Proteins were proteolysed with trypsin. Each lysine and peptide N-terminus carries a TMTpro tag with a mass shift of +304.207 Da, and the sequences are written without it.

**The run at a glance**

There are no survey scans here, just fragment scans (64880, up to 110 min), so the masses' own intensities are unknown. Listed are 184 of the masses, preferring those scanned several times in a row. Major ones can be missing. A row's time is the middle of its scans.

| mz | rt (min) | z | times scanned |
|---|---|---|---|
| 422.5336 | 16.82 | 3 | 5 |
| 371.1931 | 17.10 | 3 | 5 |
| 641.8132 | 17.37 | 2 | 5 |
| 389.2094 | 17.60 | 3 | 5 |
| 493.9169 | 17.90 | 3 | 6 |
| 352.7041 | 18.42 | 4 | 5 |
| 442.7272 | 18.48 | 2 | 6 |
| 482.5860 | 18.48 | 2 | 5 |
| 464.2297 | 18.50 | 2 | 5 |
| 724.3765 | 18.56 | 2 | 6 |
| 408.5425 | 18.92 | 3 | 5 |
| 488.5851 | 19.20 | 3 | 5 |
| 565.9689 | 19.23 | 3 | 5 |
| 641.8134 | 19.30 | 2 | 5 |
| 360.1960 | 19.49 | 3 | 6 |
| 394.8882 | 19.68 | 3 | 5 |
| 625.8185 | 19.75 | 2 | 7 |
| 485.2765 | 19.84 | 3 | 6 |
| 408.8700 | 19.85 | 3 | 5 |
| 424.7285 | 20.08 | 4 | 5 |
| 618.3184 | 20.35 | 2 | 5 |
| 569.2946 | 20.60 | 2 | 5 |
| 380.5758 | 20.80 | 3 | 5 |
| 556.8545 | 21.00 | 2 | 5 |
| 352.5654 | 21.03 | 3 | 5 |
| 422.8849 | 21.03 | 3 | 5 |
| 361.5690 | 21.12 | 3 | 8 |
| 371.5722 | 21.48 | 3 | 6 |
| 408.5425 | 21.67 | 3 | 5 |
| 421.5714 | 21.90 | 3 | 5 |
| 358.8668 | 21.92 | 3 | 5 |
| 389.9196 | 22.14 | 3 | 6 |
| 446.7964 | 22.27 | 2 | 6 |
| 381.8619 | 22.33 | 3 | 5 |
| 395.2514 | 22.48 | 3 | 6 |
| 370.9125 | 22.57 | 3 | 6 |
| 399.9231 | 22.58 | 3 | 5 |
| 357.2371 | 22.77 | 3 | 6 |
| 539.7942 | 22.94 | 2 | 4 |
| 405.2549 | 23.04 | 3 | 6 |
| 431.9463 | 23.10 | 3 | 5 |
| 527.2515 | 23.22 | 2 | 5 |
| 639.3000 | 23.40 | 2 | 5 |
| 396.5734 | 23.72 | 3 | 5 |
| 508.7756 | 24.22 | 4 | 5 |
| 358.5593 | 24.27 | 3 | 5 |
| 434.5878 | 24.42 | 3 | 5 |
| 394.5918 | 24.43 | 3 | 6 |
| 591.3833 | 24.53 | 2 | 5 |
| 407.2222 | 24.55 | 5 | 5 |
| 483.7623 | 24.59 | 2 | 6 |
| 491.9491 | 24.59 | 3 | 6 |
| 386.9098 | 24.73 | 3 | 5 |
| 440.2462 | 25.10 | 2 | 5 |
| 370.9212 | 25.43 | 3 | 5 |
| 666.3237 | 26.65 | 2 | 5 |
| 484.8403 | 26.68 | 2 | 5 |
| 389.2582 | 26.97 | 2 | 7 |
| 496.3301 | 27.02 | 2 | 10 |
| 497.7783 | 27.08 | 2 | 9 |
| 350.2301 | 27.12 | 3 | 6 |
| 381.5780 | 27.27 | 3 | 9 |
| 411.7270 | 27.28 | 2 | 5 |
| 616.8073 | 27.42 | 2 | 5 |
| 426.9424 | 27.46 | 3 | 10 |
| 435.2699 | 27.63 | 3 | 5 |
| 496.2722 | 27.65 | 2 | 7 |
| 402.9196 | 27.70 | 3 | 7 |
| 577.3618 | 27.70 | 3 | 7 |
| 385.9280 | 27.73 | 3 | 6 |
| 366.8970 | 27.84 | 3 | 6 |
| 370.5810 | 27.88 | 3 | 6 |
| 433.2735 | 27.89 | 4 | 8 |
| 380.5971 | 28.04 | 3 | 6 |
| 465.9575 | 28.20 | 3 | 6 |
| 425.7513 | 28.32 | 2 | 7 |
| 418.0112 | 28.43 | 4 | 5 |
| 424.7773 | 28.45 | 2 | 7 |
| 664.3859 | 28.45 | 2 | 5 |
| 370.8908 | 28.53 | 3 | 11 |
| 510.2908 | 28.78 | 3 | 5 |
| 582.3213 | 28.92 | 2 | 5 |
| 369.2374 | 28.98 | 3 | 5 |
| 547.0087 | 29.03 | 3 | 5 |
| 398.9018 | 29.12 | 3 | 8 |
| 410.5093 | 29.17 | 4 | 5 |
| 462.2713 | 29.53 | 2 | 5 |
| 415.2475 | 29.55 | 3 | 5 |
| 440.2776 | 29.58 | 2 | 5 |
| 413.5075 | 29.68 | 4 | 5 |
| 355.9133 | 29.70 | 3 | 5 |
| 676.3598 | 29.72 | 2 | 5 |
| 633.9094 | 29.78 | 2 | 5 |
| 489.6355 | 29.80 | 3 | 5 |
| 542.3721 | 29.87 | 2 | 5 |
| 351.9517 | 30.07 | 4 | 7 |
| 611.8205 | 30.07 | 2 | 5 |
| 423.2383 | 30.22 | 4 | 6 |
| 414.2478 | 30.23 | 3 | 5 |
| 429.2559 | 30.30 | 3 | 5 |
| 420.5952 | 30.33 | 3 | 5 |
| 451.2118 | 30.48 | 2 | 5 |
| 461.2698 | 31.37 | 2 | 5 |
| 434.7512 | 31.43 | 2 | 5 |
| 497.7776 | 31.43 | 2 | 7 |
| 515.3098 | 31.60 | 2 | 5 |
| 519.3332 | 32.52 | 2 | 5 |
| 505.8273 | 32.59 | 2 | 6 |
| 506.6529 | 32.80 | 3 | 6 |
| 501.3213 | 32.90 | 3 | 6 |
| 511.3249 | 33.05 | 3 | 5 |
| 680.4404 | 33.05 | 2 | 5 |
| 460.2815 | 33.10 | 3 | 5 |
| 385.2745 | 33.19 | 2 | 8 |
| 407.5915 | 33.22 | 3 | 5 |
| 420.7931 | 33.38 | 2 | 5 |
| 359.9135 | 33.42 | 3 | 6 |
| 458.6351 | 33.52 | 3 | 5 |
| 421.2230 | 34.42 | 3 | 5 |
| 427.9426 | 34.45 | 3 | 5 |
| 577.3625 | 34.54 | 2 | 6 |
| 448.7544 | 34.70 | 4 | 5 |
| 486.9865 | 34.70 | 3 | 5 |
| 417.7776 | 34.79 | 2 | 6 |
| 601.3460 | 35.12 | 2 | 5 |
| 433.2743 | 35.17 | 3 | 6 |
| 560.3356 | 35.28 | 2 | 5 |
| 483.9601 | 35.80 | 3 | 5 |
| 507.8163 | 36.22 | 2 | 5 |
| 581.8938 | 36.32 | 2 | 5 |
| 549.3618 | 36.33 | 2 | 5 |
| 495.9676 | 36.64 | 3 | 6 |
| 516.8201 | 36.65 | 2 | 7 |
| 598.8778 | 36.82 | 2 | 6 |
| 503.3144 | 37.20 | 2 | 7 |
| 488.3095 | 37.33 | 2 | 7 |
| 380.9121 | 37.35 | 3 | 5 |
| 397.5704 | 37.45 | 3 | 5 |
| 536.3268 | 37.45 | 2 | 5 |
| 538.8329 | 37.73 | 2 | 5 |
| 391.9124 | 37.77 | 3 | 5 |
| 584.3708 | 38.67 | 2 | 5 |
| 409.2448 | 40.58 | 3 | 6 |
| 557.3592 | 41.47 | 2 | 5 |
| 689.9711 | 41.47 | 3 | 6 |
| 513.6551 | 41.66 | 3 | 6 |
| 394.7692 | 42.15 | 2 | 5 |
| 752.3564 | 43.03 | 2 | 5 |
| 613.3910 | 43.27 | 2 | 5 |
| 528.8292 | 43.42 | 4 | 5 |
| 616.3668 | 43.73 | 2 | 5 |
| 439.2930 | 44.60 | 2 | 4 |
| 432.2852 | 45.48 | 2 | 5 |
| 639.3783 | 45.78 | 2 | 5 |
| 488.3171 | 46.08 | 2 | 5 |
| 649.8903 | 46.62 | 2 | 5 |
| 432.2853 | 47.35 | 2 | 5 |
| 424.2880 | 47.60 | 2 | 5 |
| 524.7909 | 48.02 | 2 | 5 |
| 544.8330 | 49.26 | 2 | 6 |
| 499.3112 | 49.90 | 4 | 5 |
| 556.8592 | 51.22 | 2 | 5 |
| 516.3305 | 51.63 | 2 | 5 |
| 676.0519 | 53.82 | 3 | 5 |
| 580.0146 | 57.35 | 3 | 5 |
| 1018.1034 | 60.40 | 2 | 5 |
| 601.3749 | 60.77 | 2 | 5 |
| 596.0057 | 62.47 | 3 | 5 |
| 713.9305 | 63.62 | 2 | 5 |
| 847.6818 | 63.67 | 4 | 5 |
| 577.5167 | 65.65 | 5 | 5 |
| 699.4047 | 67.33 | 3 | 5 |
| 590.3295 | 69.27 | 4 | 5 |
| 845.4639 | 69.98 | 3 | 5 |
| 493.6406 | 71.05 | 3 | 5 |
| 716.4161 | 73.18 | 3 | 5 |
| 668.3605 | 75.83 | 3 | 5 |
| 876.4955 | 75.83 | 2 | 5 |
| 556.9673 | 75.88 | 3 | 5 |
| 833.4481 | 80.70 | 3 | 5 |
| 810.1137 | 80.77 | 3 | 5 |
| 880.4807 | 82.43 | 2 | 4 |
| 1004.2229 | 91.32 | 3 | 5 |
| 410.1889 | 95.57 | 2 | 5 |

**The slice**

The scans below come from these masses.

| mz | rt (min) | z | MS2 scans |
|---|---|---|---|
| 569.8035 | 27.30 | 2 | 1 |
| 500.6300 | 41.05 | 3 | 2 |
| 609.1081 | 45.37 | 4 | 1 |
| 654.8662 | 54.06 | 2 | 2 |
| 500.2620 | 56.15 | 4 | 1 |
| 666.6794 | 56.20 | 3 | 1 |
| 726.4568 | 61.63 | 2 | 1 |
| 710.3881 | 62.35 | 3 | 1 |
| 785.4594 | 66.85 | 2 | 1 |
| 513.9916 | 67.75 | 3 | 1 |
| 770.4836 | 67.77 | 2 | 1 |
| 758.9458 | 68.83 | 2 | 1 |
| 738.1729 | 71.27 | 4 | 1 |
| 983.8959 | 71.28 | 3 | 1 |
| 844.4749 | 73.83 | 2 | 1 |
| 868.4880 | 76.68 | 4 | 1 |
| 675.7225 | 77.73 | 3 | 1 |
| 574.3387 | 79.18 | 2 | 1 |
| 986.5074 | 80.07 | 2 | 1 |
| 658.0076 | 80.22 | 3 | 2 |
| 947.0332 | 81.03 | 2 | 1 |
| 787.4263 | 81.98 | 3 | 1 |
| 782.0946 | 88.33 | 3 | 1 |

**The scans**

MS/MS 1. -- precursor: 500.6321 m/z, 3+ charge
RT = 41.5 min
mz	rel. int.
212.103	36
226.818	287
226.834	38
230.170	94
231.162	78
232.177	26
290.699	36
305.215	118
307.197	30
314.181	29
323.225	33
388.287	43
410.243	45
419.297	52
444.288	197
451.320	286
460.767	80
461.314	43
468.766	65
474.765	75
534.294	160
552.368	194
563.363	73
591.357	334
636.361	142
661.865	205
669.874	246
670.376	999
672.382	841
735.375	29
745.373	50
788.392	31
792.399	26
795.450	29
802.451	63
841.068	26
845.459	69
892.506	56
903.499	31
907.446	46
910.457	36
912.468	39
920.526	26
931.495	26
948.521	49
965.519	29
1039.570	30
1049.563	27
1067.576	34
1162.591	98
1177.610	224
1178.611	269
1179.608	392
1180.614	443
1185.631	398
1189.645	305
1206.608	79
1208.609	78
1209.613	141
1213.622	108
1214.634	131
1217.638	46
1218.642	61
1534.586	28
Fragment annotation: 451.32 = y1, 552.37 = y2, 795.45 = y4, 892.51 = y5, 1039.57 = y6, 461.31 = b1, 231.16 = b1 2+, 410.24 = b4 2+, 948.52 = b5, 474.77 = b5 2+, 1049.56 = b6, 591.36 = b2-NH3, 802.45 = b4-NH3, 931.50 = b5-NH3, 920.53 = a5, 305.22 = intact tag
Rank 1: RFPNETK - 99%

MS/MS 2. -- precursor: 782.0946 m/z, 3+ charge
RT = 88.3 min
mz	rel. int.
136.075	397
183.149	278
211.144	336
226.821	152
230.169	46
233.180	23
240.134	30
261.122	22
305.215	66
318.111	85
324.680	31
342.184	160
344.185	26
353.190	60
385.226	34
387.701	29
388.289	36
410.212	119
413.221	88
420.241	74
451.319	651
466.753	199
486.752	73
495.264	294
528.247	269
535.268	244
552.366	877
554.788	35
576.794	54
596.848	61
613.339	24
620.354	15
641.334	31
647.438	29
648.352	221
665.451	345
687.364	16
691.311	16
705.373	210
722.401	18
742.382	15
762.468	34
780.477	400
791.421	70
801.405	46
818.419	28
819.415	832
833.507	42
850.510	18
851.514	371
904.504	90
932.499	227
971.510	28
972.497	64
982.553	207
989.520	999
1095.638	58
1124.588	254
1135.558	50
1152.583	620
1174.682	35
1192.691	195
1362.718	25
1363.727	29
Fragment annotation: 451.32 = y1, 552.37 = y2, 665.45 = y3, 780.48 = y4, 851.51 = y5, 982.55 = y6, 1095.64 = y7, 1192.69 = y8, 596.85 = y8 2+, 420.24 = b1, 535.27 = b2, 648.35 = b3, 705.37 = b4, 819.42 = b5, 932.50 = b6, 989.52 = b7, 1152.58 = b8, 1362.72 = b10, 647.44 = y3-H2O, 762.47 = y4-H2O, 833.51 = y5-H2O, 1174.68 = y8-H2O, 687.36 = b4-H2O, 801.41 = b5-H2O, 971.51 = b7-H2O, 972.50 = b7-NH3, 1135.56 = b8-NH3, 620.35 = a3, 791.42 = a5, 904.50 = a6, 1124.59 = a8, 183.15 = internal PL-CO, 211.14 = internal PL, 261.12 = internal YP, 318.11 = internal MAD, 342.18 = internal PLM, 413.22 = internal PLMA, 528.25 = internal PLMAD, 641.33 = internal PLMADL, 136.08 = immonium Y, 305.22 = intact tag, 1363.73 = b10 13C
Rank 1: DDLGNLGYPLMADLTK - 99%

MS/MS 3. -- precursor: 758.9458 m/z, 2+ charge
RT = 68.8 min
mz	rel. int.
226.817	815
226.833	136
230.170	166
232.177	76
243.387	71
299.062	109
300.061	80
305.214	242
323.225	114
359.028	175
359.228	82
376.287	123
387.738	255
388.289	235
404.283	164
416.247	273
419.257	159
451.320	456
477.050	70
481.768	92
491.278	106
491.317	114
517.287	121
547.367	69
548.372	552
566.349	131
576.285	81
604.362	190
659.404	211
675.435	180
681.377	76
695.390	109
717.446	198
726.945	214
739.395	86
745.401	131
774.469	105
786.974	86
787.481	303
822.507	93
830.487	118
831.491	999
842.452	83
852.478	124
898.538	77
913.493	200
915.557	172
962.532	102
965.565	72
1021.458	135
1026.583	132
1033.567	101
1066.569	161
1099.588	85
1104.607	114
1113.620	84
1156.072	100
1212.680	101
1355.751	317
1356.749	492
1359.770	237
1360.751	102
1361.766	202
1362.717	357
Fragment annotation: 451.32 = y1, 566.35 = y2, 695.39 = y3, 842.45 = y4, 913.49 = y5, 1026.58 = y6, 1113.62 = y7, 404.28 = b1, 491.32 = b2, 675.44 = b4, 822.51 = b5, 1066.57 = b7, 376.29 = a1, 305.21 = intact tag
Rank 1: VSIAFEDK - 99%
Likely also present: GEILGGMAAVEQPEKPAAQPK (4+), giving 491.28 = b2, 548.37 = y2, 604.36 = b3, 717.45 = b4, 774.47 = b5, 831.49 = b6, 915.56 = y6, 962.53 = b7, 1033.57 = b8, 1104.61 = b9

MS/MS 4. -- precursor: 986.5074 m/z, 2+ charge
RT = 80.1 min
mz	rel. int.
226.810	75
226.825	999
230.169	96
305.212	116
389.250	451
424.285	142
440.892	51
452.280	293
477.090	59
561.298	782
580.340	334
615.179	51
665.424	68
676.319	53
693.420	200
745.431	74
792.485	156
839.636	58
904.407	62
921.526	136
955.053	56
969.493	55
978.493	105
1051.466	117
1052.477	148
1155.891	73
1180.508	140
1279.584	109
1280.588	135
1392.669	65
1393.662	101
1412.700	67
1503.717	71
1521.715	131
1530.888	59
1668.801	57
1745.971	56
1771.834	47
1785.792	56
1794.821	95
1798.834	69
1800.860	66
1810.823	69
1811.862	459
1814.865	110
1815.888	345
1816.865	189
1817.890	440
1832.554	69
Fragment annotation: 389.25 = y3, 561.30 = y5, 676.32 = y6, 904.41 = y8, 1051.47 = y9, 1180.51 = y10, 1279.58 = y11, 1392.67 = y12, 452.28 = b1, 580.34 = b2, 693.42 = b3, 792.49 = b4, 921.53 = b5, 1503.72 = y13-NH3, 424.29 = a1, 665.42 = a3, 305.21 = intact tag, 1052.48 = y9 13C, 1280.59 = y11 13C, 1393.66 = y12 13C
Rank 1: FQLVEFNNDGDTLR - 99%

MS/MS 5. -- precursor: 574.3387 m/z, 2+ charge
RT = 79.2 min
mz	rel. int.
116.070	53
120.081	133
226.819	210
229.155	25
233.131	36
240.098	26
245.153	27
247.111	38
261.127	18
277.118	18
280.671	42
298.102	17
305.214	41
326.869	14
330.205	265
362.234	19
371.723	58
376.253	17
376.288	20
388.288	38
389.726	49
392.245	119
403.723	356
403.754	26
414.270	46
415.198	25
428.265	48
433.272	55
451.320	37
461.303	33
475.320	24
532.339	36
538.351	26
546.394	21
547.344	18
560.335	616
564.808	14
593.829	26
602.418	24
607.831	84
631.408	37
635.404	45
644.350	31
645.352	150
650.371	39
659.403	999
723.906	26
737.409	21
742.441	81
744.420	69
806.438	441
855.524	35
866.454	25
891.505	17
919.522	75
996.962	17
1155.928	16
Fragment annotation: 116.07 = y1, 229.16 = y2, 392.25 = b1, 560.34 = b3, 659.40 = b4, 806.44 = b5, 919.52 = b6, 742.44 = b5-CH4SO, 855.52 = b6-CH4SO, 461.30 = a2, 532.34 = a3, 631.41 = a4, 233.13 = internal M(+15.99)L-CO, 247.11 = internal VM(+15.99), 261.13 = internal M(+15.99)L, 415.20 = internal PAVM(+15.99), 305.21 = intact tag
Rank 1: SPAVM(+15.99)LLP - 99%

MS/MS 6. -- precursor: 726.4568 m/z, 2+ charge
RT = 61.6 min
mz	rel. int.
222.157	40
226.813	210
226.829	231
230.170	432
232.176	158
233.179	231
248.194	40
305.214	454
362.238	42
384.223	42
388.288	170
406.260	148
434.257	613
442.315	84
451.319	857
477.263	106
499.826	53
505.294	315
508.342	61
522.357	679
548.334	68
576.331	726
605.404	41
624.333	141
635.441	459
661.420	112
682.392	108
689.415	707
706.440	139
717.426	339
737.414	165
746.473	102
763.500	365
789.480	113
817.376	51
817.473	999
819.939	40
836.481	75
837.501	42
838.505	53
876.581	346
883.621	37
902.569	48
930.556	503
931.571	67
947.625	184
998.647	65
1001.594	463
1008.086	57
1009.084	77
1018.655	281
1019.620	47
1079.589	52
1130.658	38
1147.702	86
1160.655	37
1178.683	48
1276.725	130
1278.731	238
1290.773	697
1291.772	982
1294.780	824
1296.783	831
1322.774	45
Fragment annotation: 451.32 = y1, 522.36 = y2, 635.44 = y3, 763.50 = y4, 876.58 = y5, 947.63 = y6, 1018.66 = y7, 434.26 = b1, 505.29 = b2, 576.33 = b3, 689.42 = b4, 817.47 = b5, 930.56 = b6, 1001.59 = b7, 746.47 = y4-NH3, 406.26 = a1, 548.33 = a3, 661.42 = a4, 789.48 = a5, 384.22 = internal AALQ, 305.21 = intact tag
Rank 1: EAALQLAK - 95%

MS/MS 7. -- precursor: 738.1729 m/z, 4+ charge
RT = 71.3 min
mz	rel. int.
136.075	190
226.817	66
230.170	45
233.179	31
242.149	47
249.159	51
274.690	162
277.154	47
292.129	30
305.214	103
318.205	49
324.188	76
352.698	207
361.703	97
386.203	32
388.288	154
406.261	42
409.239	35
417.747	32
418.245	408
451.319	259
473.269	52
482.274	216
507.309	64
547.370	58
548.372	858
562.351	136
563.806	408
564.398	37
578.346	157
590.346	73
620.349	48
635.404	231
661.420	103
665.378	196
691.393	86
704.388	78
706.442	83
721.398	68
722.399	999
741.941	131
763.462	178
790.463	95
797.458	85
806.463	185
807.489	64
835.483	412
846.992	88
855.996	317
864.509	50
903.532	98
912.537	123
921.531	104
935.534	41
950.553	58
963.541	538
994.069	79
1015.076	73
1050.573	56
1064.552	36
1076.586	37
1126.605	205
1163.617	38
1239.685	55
Fragment annotation: 451.32 = y1, 548.37 = y2, 274.69 = y2 2+, 635.40 = y3, 318.21 = y3 2+, 706.44 = y4, 763.46 = y5, 864.51 = y6, 921.53 = y7, 1050.57 = y8, 741.94 = y9 2+, 806.46 = y10 2+, 856.00 = y11 2+, 912.54 = y12 2+, 994.07 = y13 2+, 406.26 = b1, 507.31 = b2, 578.35 = b3, 665.38 = b4, 722.40 = b5, 835.48 = b6, 963.54 = b7, 1126.61 = b8, 1239.69 = b9, 950.55 = b12 2+, 1015.08 = b13 2+, 797.46 = y10-H2O 2+, 846.99 = y11-H2O 2+, 704.39 = b5-H2O, 807.49 = a6, 242.15 = internal LQ, 249.16 = internal YI-CO, 277.15 = internal YI, 292.13 = internal QY, 386.20 = internal SGLQ, 562.35 = internal EK, 661.42 = internal VEK, 691.39 = internal EKE, 790.46 = internal VEKE, 136.08 = immonium Y, 305.21 = intact tag
Rank 1: TTASGLQYIVEKEGTGASPK - 99%

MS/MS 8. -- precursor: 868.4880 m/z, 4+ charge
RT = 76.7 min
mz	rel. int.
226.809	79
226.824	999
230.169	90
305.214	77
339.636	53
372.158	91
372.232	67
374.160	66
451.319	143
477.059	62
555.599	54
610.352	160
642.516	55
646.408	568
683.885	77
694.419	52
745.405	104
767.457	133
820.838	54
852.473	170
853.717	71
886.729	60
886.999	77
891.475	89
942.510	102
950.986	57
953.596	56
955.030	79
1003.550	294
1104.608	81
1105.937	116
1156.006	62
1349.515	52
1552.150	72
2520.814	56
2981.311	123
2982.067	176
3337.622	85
Fragment annotation: 451.32 = y1, 955.03 = y11 2+, 1003.55 = y12 2+, 942.51 = y19 3+, 646.41 = b3, 953.60 = b6, 610.35 = b8 2+, 683.89 = b9 2+, 305.21 = intact tag
Rank 1: LLDPPLHEFVPHTDEETKELAK - 90%

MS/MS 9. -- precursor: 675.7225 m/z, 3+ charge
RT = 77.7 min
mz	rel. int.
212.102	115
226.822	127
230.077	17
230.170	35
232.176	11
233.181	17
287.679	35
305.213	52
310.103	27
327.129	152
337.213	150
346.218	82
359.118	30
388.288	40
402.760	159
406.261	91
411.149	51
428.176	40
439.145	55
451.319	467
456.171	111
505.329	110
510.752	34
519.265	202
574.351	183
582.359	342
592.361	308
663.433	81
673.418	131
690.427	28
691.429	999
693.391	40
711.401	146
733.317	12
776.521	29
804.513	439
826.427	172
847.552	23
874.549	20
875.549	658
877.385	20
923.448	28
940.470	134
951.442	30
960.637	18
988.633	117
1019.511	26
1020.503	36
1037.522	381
Fragment annotation: 451.32 = y1, 582.36 = y2, 711.40 = y3, 826.43 = y4, 940.47 = y5, 1037.52 = y6, 519.27 = y6 2+, 406.26 = b1, 505.33 = b2, 592.36 = b3, 691.43 = b4, 804.51 = b5, 875.55 = b6, 988.63 = b7, 693.39 = y3-H2O, 923.45 = y5-NH3, 1019.51 = y6-H2O, 1020.50 = y6-NH3, 510.75 = y6-NH3 2+, 574.35 = b3-H2O, 673.42 = b4-H2O, 663.43 = a4, 776.52 = a5, 847.55 = a6, 960.64 = a7, 212.10 = internal PN, 230.08 = internal ND, 327.13 = internal PND, 359.12 = internal NDE, 456.17 = internal PNDE, 305.21 = intact tag
Rank 1: TVSVLALPNDEMK - 99%

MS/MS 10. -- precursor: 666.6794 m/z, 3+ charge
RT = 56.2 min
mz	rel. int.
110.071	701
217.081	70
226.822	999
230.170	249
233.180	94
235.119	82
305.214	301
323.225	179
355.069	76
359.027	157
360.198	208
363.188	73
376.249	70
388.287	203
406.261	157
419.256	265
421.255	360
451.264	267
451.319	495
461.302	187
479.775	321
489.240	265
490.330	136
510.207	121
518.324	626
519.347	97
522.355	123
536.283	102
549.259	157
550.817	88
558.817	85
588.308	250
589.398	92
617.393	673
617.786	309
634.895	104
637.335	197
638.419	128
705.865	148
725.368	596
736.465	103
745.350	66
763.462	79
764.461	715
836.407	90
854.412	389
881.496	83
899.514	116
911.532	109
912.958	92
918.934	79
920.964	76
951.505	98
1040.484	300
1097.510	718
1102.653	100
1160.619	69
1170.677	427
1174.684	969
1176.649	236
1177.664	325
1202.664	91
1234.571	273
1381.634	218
Fragment annotation: 360.20 = y3, 489.24 = y4, 588.31 = y5, 725.37 = y6, 363.19 = y6 2+, 854.41 = y7, 1040.48 = y8, 1097.51 = y9, 549.26 = y9 2+, 1234.57 = y10, 617.79 = y10 2+, 1381.63 = y11, 419.26 = b1, 518.32 = b2, 617.39 = b3, 764.46 = b4, 451.26 = b5 2+, 479.78 = b6 2+, 637.34 = b8 2+, 705.87 = b9 2+, 836.41 = y7-H2O, 490.33 = a2, 589.40 = a3, 736.47 = a4, 510.21 = internal HGWE, 110.07 = immonium H, 305.21 = intact tag
Rank 1: NVVFHGWEHVENAR - 99%

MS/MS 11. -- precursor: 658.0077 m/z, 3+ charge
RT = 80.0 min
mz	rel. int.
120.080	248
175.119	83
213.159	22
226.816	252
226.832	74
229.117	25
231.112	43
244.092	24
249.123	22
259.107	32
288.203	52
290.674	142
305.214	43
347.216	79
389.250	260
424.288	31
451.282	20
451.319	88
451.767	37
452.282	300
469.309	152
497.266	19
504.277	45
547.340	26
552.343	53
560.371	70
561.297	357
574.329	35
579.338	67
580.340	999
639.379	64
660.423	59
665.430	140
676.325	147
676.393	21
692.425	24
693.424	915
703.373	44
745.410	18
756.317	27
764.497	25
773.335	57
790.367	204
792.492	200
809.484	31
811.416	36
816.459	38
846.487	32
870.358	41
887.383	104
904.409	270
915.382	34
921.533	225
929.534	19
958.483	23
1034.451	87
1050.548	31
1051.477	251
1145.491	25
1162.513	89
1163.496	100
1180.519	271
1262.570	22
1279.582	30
Same neutral mass as scan 4, at another charge and at about the same time. The peaks in common include scan 4's b5, y3, y5, y6, y8, y9, y10 and y11.
Fragment annotation: 175.12 = y1, 288.20 = y2, 389.25 = y3, 504.28 = y4, 561.30 = y5, 676.33 = y6, 790.37 = y7, 904.41 = y8, 1051.48 = y9, 1180.52 = y10, 1279.58 = y11, 452.28 = b1, 580.34 = b2, 693.42 = b3, 792.49 = b4, 921.53 = b5, 773.34 = y7-NH3, 887.38 = y8-NH3, 1034.45 = y9-NH3, 1162.51 = y10-H2O, 1163.50 = y10-NH3, 1262.57 = y11-NH3, 676.39 = b3-NH3, 424.29 = a1, 552.34 = a2, 665.43 = a3, 764.50 = a4, 213.16 = internal LV, 229.12 = internal VE, 120.08 = immonium F, 305.21 = intact tag
Rank 1: FQLVEFNNDGDTLR - 99%
Likely also present: EILGEM(+15.99)GLGLGMK (3+), giving 451.32 = y1, 547.34 = b2, 639.38 = y3, 660.42 = b3, 809.48 = y5, 846.49 = b5, 1050.55 = b7

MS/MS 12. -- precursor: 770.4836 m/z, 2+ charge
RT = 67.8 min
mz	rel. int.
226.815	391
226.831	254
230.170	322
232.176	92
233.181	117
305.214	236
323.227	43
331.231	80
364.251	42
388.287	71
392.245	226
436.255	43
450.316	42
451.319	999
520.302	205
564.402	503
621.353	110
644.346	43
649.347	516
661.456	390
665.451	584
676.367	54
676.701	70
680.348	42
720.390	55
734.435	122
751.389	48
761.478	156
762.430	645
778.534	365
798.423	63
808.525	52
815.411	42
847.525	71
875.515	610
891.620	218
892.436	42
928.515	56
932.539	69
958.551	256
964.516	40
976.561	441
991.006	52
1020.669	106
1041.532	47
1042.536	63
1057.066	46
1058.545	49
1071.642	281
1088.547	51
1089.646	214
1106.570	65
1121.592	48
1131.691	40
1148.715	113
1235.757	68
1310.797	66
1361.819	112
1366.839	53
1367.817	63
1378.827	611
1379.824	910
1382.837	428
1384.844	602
Fragment annotation: 451.32 = y1, 564.40 = y2, 665.45 = y3, 778.53 = y4, 891.62 = y5, 1020.67 = y6, 1148.72 = y7, 392.25 = b1, 520.30 = b2, 649.35 = b3, 762.43 = b4, 875.52 = b5, 976.56 = b6, 1089.65 = b7, 1131.69 = y7-NH3, 958.55 = b6-H2O, 1071.64 = b7-H2O, 364.25 = a1, 621.35 = a3, 734.44 = a4, 847.53 = a5, 761.48 = prec-H2O 2+, 305.21 = intact tag
Rank 1: SQELLTIK - 99%

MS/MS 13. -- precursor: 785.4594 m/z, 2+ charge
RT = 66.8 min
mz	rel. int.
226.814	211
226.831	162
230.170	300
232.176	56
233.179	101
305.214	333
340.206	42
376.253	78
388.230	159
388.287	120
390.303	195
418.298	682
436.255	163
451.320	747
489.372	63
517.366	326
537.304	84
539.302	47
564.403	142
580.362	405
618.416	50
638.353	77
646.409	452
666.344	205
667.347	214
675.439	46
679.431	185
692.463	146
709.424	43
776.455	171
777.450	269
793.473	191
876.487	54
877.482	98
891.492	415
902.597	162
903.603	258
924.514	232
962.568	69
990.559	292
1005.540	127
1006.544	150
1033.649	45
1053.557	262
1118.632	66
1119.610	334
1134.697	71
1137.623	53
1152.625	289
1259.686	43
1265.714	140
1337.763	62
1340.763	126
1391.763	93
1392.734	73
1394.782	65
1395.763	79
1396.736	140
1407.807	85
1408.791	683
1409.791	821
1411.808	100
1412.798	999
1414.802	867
Fragment annotation: 451.32 = y1, 580.36 = y2, 679.43 = y3, 793.47 = y4, 924.51 = y5, 1053.56 = y6, 1152.63 = y7, 418.30 = b1, 517.37 = b2, 646.41 = b3, 777.45 = b4, 891.49 = b5, 990.56 = b6, 1119.61 = b7, 390.30 = a1, 489.37 = a2, 618.42 = a3, 962.57 = a6, 776.46 = prec-H2O 2+, 305.21 = intact tag
Rank 1: LVEMNVEK - 99%

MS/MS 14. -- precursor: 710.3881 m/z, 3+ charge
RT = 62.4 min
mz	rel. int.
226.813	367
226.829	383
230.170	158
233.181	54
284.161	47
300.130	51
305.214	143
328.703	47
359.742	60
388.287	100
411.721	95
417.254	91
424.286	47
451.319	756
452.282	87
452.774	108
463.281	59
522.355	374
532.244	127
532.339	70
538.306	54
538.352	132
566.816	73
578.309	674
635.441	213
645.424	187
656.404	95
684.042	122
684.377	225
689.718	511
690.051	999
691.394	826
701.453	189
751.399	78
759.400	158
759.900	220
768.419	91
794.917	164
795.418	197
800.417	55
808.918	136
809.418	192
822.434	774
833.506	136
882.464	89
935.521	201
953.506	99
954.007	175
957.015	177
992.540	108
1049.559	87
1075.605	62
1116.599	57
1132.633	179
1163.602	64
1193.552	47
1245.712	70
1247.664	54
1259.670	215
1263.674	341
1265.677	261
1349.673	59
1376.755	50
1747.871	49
Fragment annotation: 451.32 = y1, 522.36 = y2, 635.44 = y3, 463.28 = b2, 578.31 = b3, 691.39 = b4, 822.43 = b5, 935.52 = b6, 992.54 = b7, 1049.56 = b8, 1163.60 = b9, 300.13 = internal GGNA, 305.21 = intact tag
Rank 1: GTDIMLGGNAEMLAK - 99%

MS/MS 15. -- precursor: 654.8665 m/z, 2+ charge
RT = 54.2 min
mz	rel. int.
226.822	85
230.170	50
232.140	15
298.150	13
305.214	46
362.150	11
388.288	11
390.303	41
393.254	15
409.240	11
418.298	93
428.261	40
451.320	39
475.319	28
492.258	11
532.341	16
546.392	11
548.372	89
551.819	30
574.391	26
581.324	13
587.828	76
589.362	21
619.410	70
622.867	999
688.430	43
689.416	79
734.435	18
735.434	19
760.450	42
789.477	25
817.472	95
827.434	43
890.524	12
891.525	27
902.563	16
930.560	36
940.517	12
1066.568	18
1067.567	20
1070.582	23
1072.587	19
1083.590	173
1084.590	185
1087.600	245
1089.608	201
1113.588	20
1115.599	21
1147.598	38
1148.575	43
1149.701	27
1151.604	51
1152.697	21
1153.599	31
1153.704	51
Fragment annotation: 232.14 = y2, 492.26 = y4, 418.30 = b1, 532.34 = b2, 589.36 = b3, 688.43 = b4, 817.47 = b5, 930.56 = b6, 362.15 = y3-NH3, 428.26 = y4-CH4SO, 827.43 = y8-CH4SO, 390.30 = a1, 789.48 = a5, 902.56 = a6, 622.87 = prec-CH4SO 2+, 305.21 = intact tag
Rank 1: LNGVELM(+15.99)GR - 90%

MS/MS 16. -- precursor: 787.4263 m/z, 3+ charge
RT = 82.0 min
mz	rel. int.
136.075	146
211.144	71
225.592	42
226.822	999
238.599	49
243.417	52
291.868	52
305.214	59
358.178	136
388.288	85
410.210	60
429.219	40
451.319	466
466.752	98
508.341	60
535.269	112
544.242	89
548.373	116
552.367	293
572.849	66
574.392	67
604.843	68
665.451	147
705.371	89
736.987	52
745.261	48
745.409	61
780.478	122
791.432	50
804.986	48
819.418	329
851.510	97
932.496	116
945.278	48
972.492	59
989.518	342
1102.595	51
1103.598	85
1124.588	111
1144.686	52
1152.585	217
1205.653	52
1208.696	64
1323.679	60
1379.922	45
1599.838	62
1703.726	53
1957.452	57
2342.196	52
Against scan 2, the neutral mass is about 16.00 Da heavier. Recurring here: that scan's b6, b7, b8, y1, y2, y3, y4 and y5. Moved by the same mass, divided by the ion's charge: scan 2's y8 to 1208.70, y8 2+ to 604.84.
Fragment annotation: 451.32 = y1, 552.37 = y2, 665.45 = y3, 780.48 = y4, 851.51 = y5, 1208.70 = y8, 604.84 = y8 2+, 535.27 = b2, 705.37 = b4, 819.42 = b5, 932.50 = b6, 989.52 = b7, 1152.59 = b8, 1144.69 = y8-CH4SO, 572.85 = y8-CH4SO 2+, 972.49 = b7-NH3, 1124.59 = a8, 211.14 = internal PL, 358.18 = internal PLM(+15.99), 429.22 = internal PLM(+15.99)A, 544.24 = internal PLM(+15.99)AD, 136.08 = immonium Y, 305.21 = intact tag
Rank 1: DDLGNLGYPLM(+15.99)ADLTK - 99%

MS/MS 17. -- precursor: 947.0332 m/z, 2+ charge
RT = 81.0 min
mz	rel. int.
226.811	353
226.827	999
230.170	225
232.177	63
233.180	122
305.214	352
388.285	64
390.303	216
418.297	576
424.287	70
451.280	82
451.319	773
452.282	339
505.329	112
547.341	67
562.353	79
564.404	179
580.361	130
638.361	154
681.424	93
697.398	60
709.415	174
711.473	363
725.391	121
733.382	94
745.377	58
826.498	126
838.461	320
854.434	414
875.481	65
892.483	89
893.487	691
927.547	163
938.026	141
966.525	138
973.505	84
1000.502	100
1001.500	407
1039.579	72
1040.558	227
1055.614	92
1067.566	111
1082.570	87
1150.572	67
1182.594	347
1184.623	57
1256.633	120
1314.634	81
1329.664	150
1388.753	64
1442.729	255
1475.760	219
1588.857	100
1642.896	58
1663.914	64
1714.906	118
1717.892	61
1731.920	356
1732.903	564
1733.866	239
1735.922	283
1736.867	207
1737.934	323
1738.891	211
Fragment annotation: 451.32 = y1, 564.40 = y2, 711.47 = y3, 826.50 = y4, 927.55 = y5, 1055.61 = y6, 1475.76 = y10, 418.30 = b1, 505.33 = b2, 562.35 = b3, 709.42 = b4, 838.46 = b5, 966.53 = b6, 1067.57 = b7, 1182.59 = b8, 1329.66 = b9, 1442.73 = b10, 390.30 = a1, 681.42 = a4, 1039.58 = a7, 938.03 = prec-H2O 2+, 305.21 = intact tag
Rank 1: ISGFEQTDFLK - 99%
Likely also present: FWSEFPSEEK (2+), giving 580.36 = y2, 638.36 = b2, 725.39 = b3, 854.43 = b4, 893.49 = y5, 1001.50 = b5, 1040.56 = y6, 1256.63 = y8, 1314.63 = b8

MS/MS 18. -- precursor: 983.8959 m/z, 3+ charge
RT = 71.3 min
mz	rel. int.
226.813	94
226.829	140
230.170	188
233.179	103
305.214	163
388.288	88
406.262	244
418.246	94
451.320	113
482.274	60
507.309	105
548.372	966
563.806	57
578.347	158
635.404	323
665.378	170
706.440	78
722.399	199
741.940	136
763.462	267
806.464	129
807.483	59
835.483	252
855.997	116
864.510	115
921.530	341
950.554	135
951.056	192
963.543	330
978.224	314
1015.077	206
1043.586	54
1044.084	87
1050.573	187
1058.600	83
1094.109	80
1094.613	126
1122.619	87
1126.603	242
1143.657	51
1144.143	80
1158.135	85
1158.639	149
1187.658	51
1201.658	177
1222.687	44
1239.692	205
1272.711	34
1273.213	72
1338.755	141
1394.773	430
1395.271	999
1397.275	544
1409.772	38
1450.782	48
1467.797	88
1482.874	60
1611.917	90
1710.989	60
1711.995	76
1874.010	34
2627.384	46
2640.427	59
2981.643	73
The same neutral mass as scan 7, in a different charge state and at about the same time. Shared peaks include scan 7's y4, y5, y6, y7, y8, y9 2+, y10 2+ and y11 2+.
Fragment annotation: 451.32 = y1, 548.37 = y2, 635.40 = y3, 706.44 = y4, 763.46 = y5, 864.51 = y6, 921.53 = y7, 1050.57 = y8, 1482.87 = y9, 741.94 = y9 2+, 1611.92 = y10, 806.46 = y10 2+, 1710.99 = y11, 856.00 = y11 2+, 1272.71 = y19 2+, 406.26 = b1, 507.31 = b2, 578.35 = b3, 665.38 = b4, 722.40 = b5, 835.48 = b6, 963.54 = b7, 1126.60 = b8, 1239.69 = b9, 1338.76 = b10, 1467.80 = b11, 950.55 = b12 2+, 1015.08 = b13 2+, 1043.59 = b14 2+, 1094.11 = b15 2+, 1122.62 = b16 2+, 1158.14 = b17 2+, 1201.66 = b18 2+, 1450.78 = b11-NH3, 807.48 = a6, 978.22 = prec-NH3 3+, 305.21 = intact tag, 951.06 = b12 2+ 13C, 1044.08 = b14 2+ 13C, 1094.61 = b15 2+ 13C, 1158.64 = b17 2+ 13C, 1273.21 = y19 2+ 13C, 1712.00 = y11 13C
Rank 1: TTASGLQYIVEKEGTGASPK - 99%

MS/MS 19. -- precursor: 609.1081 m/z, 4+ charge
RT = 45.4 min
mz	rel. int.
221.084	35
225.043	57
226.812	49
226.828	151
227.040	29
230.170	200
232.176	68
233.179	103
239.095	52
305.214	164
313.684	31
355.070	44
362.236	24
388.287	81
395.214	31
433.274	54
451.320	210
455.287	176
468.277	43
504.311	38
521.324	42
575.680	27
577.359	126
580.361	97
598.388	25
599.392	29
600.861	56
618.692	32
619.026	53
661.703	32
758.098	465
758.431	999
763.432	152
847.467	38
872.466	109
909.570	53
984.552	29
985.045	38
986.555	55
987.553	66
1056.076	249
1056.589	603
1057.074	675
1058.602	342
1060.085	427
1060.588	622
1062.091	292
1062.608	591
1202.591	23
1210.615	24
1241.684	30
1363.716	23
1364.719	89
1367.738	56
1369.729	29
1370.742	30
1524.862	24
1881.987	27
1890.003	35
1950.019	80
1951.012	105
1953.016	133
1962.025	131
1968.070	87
Fragment annotation: 451.32 = y1, 580.36 = y2, 872.47 = y4, 1524.86 = y7, 362.24 = b1, 909.57 = b3, 455.29 = b3 2+, 521.32 = b6 3+, 575.68 = b7 3+, 618.69 = b8 3+, 661.70 = b9 3+, 305.21 = intact tag, 619.03 = b8 3+ 13C
Rank 1: GKDGYKYEEK - 90%

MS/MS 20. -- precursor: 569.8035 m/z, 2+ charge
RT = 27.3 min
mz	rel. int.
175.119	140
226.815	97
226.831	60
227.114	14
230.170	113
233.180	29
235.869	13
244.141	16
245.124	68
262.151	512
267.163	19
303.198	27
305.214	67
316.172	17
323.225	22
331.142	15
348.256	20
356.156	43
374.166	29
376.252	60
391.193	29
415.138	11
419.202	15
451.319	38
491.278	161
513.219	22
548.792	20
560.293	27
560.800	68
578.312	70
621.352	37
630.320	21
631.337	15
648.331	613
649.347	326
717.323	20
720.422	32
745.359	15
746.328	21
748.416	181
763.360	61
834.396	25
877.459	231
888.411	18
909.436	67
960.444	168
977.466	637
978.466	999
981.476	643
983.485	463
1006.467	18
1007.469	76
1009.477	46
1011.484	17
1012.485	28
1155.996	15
Fragment annotation: 175.12 = y1, 262.15 = y2, 391.19 = y3, 648.33 = y6, 763.36 = y7, 376.25 = b1, 491.28 = b2, 578.31 = b3, 649.35 = b4, 748.42 = b5, 877.46 = b6, 244.14 = y2-H2O, 245.12 = y2-NH3, 374.17 = y3-NH3, 630.32 = y6-H2O, 746.33 = y7-NH3, 631.34 = b4-H2O, 348.26 = a1, 621.35 = a4, 720.42 = a5, 560.80 = prec-H2O 2+, 305.21 = intact tag
Rank 1: ADSAVESR - 99%

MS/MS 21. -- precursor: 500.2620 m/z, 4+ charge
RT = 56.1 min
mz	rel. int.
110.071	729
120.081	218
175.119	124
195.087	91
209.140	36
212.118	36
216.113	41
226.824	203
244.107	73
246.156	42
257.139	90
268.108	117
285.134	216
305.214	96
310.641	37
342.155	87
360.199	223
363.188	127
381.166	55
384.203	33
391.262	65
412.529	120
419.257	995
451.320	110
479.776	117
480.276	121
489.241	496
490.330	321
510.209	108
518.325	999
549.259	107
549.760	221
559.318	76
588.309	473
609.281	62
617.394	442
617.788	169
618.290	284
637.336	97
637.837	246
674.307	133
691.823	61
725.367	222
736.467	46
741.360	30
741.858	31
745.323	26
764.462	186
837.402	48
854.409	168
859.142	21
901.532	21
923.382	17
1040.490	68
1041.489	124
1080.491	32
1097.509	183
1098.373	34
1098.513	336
Same neutral mass as scan 10, in a different charge state and at about the same time. The peaks in common include that scan's y5, y6, y6 2+, y7, y8, y9, y9 2+ and y10 2+.
Fragment annotation: 175.12 = y1, 246.16 = y2, 360.20 = y3, 489.24 = y4, 588.31 = y5, 725.37 = y6, 363.19 = y6 2+, 854.41 = y7, 1040.49 = y8, 1097.51 = y9, 549.26 = y9 2+, 617.79 = y10 2+, 419.26 = b1, 518.33 = b2, 617.39 = b3, 764.46 = b4, 479.78 = b6 2+, 637.34 = b8 2+, 1080.49 = y9-NH3, 609.28 = y10-NH3 2+, 391.26 = a1, 490.33 = a2, 736.47 = a4, 195.09 = internal HG, 216.11 = internal GW-CO, 244.11 = internal GW, 257.14 = internal FH-CO, 285.13 = internal FH, 342.16 = internal FHG, 381.17 = internal HGW, 384.20 = internal VFH, 510.21 = internal HGWE, 110.07 = immonium H, 120.08 = immonium F, 305.21 = intact tag, 480.28 = b6 2+ 13C
Rank 1: NVVFHGWEHVENAR - 99%

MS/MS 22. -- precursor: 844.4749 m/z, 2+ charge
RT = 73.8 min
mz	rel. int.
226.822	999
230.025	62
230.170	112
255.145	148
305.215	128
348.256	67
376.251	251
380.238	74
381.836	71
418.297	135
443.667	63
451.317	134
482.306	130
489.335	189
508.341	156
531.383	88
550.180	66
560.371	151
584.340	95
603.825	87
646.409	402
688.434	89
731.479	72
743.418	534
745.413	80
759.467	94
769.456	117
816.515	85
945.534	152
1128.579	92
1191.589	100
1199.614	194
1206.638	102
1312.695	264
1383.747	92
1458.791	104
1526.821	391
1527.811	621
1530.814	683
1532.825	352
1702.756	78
Fragment annotation: 482.31 = y4, 743.42 = y6, 1128.58 = y10, 1199.61 = y11, 1312.70 = y12, 376.25 = b1, 489.34 = b2, 560.37 = b3, 688.43 = b4, 759.47 = b5, 945.53 = b7, 1206.64 = b9, 255.15 = y2-NH3, 348.26 = a1, 305.22 = intact tag
Rank 1: AIAQAADNFPIPR - 99%

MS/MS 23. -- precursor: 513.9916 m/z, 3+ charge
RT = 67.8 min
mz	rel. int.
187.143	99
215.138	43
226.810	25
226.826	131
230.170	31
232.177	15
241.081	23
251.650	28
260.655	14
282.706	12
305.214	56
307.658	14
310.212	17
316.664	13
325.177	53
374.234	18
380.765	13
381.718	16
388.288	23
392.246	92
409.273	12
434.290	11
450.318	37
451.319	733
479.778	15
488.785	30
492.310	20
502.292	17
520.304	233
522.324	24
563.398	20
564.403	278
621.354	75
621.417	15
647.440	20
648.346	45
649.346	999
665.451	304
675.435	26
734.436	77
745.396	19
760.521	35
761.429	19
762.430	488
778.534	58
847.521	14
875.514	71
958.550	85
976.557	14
Same neutral mass as scan 12, at another charge and at about the same time. The peaks in common include that scan's b3, b4, b5, b6, y1, y2, y3 and y4.
Fragment annotation: 451.32 = y1, 564.40 = y2, 282.71 = y2 2+, 665.45 = y3, 778.53 = y4, 392.25 = b1, 520.30 = b2, 649.35 = b3, 762.43 = b4, 875.51 = b5, 976.56 = b6, 434.29 = y1-NH3, 647.44 = y3-H2O, 760.52 = y4-H2O, 380.77 = y4-H2O 2+, 502.29 = b2-H2O, 745.40 = b4-NH3, 958.55 = b6-H2O, 492.31 = a2, 621.35 = a3, 734.44 = a4, 847.52 = a5, 187.14 = internal LT-CO, 215.14 = internal LT, 305.21 = intact tag
Rank 1: SQELLTIK - 99%

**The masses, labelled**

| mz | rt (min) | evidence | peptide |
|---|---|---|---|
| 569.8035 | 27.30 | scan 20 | ADSAVESR |
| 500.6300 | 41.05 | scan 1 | RFPNETK |
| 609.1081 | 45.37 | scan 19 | GKDGYKYEEK |
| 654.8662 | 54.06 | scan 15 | LNGVELM(+15.99)GR |
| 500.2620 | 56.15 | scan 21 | NVVFHGWEHVENAR |
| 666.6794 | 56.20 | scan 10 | NVVFHGWEHVENAR |
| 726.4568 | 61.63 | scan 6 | EAALQLAK |
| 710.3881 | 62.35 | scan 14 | GTDIMLGGNAEMLAK |
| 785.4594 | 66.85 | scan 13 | LVEMNVEK |
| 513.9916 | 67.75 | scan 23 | SQELLTIK |
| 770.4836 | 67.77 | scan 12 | SQELLTIK |
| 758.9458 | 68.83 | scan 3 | VSIAFEDK |
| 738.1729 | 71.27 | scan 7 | TTASGLQYIVEKEGTGASPK |
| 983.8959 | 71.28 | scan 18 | TTASGLQYIVEKEGTGASPK |
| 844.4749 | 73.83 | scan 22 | AIAQAADNFPIPR |
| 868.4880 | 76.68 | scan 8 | LLDPPLHEFVPHTDEETKELAK |
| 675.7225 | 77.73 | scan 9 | TVSVLALPNDEMK |
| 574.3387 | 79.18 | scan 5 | SPAVM(+15.99)LLP |
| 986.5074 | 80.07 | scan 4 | FQLVEFNNDGDTLR |
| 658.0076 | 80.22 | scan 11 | FQLVEFNNDGDTLR |
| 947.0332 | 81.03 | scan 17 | ISGFEQTDFLK |
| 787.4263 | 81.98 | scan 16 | DDLGNLGYPLM(+15.99)ADLTK |
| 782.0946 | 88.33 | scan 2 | DDLGNLGYPLMADLTK |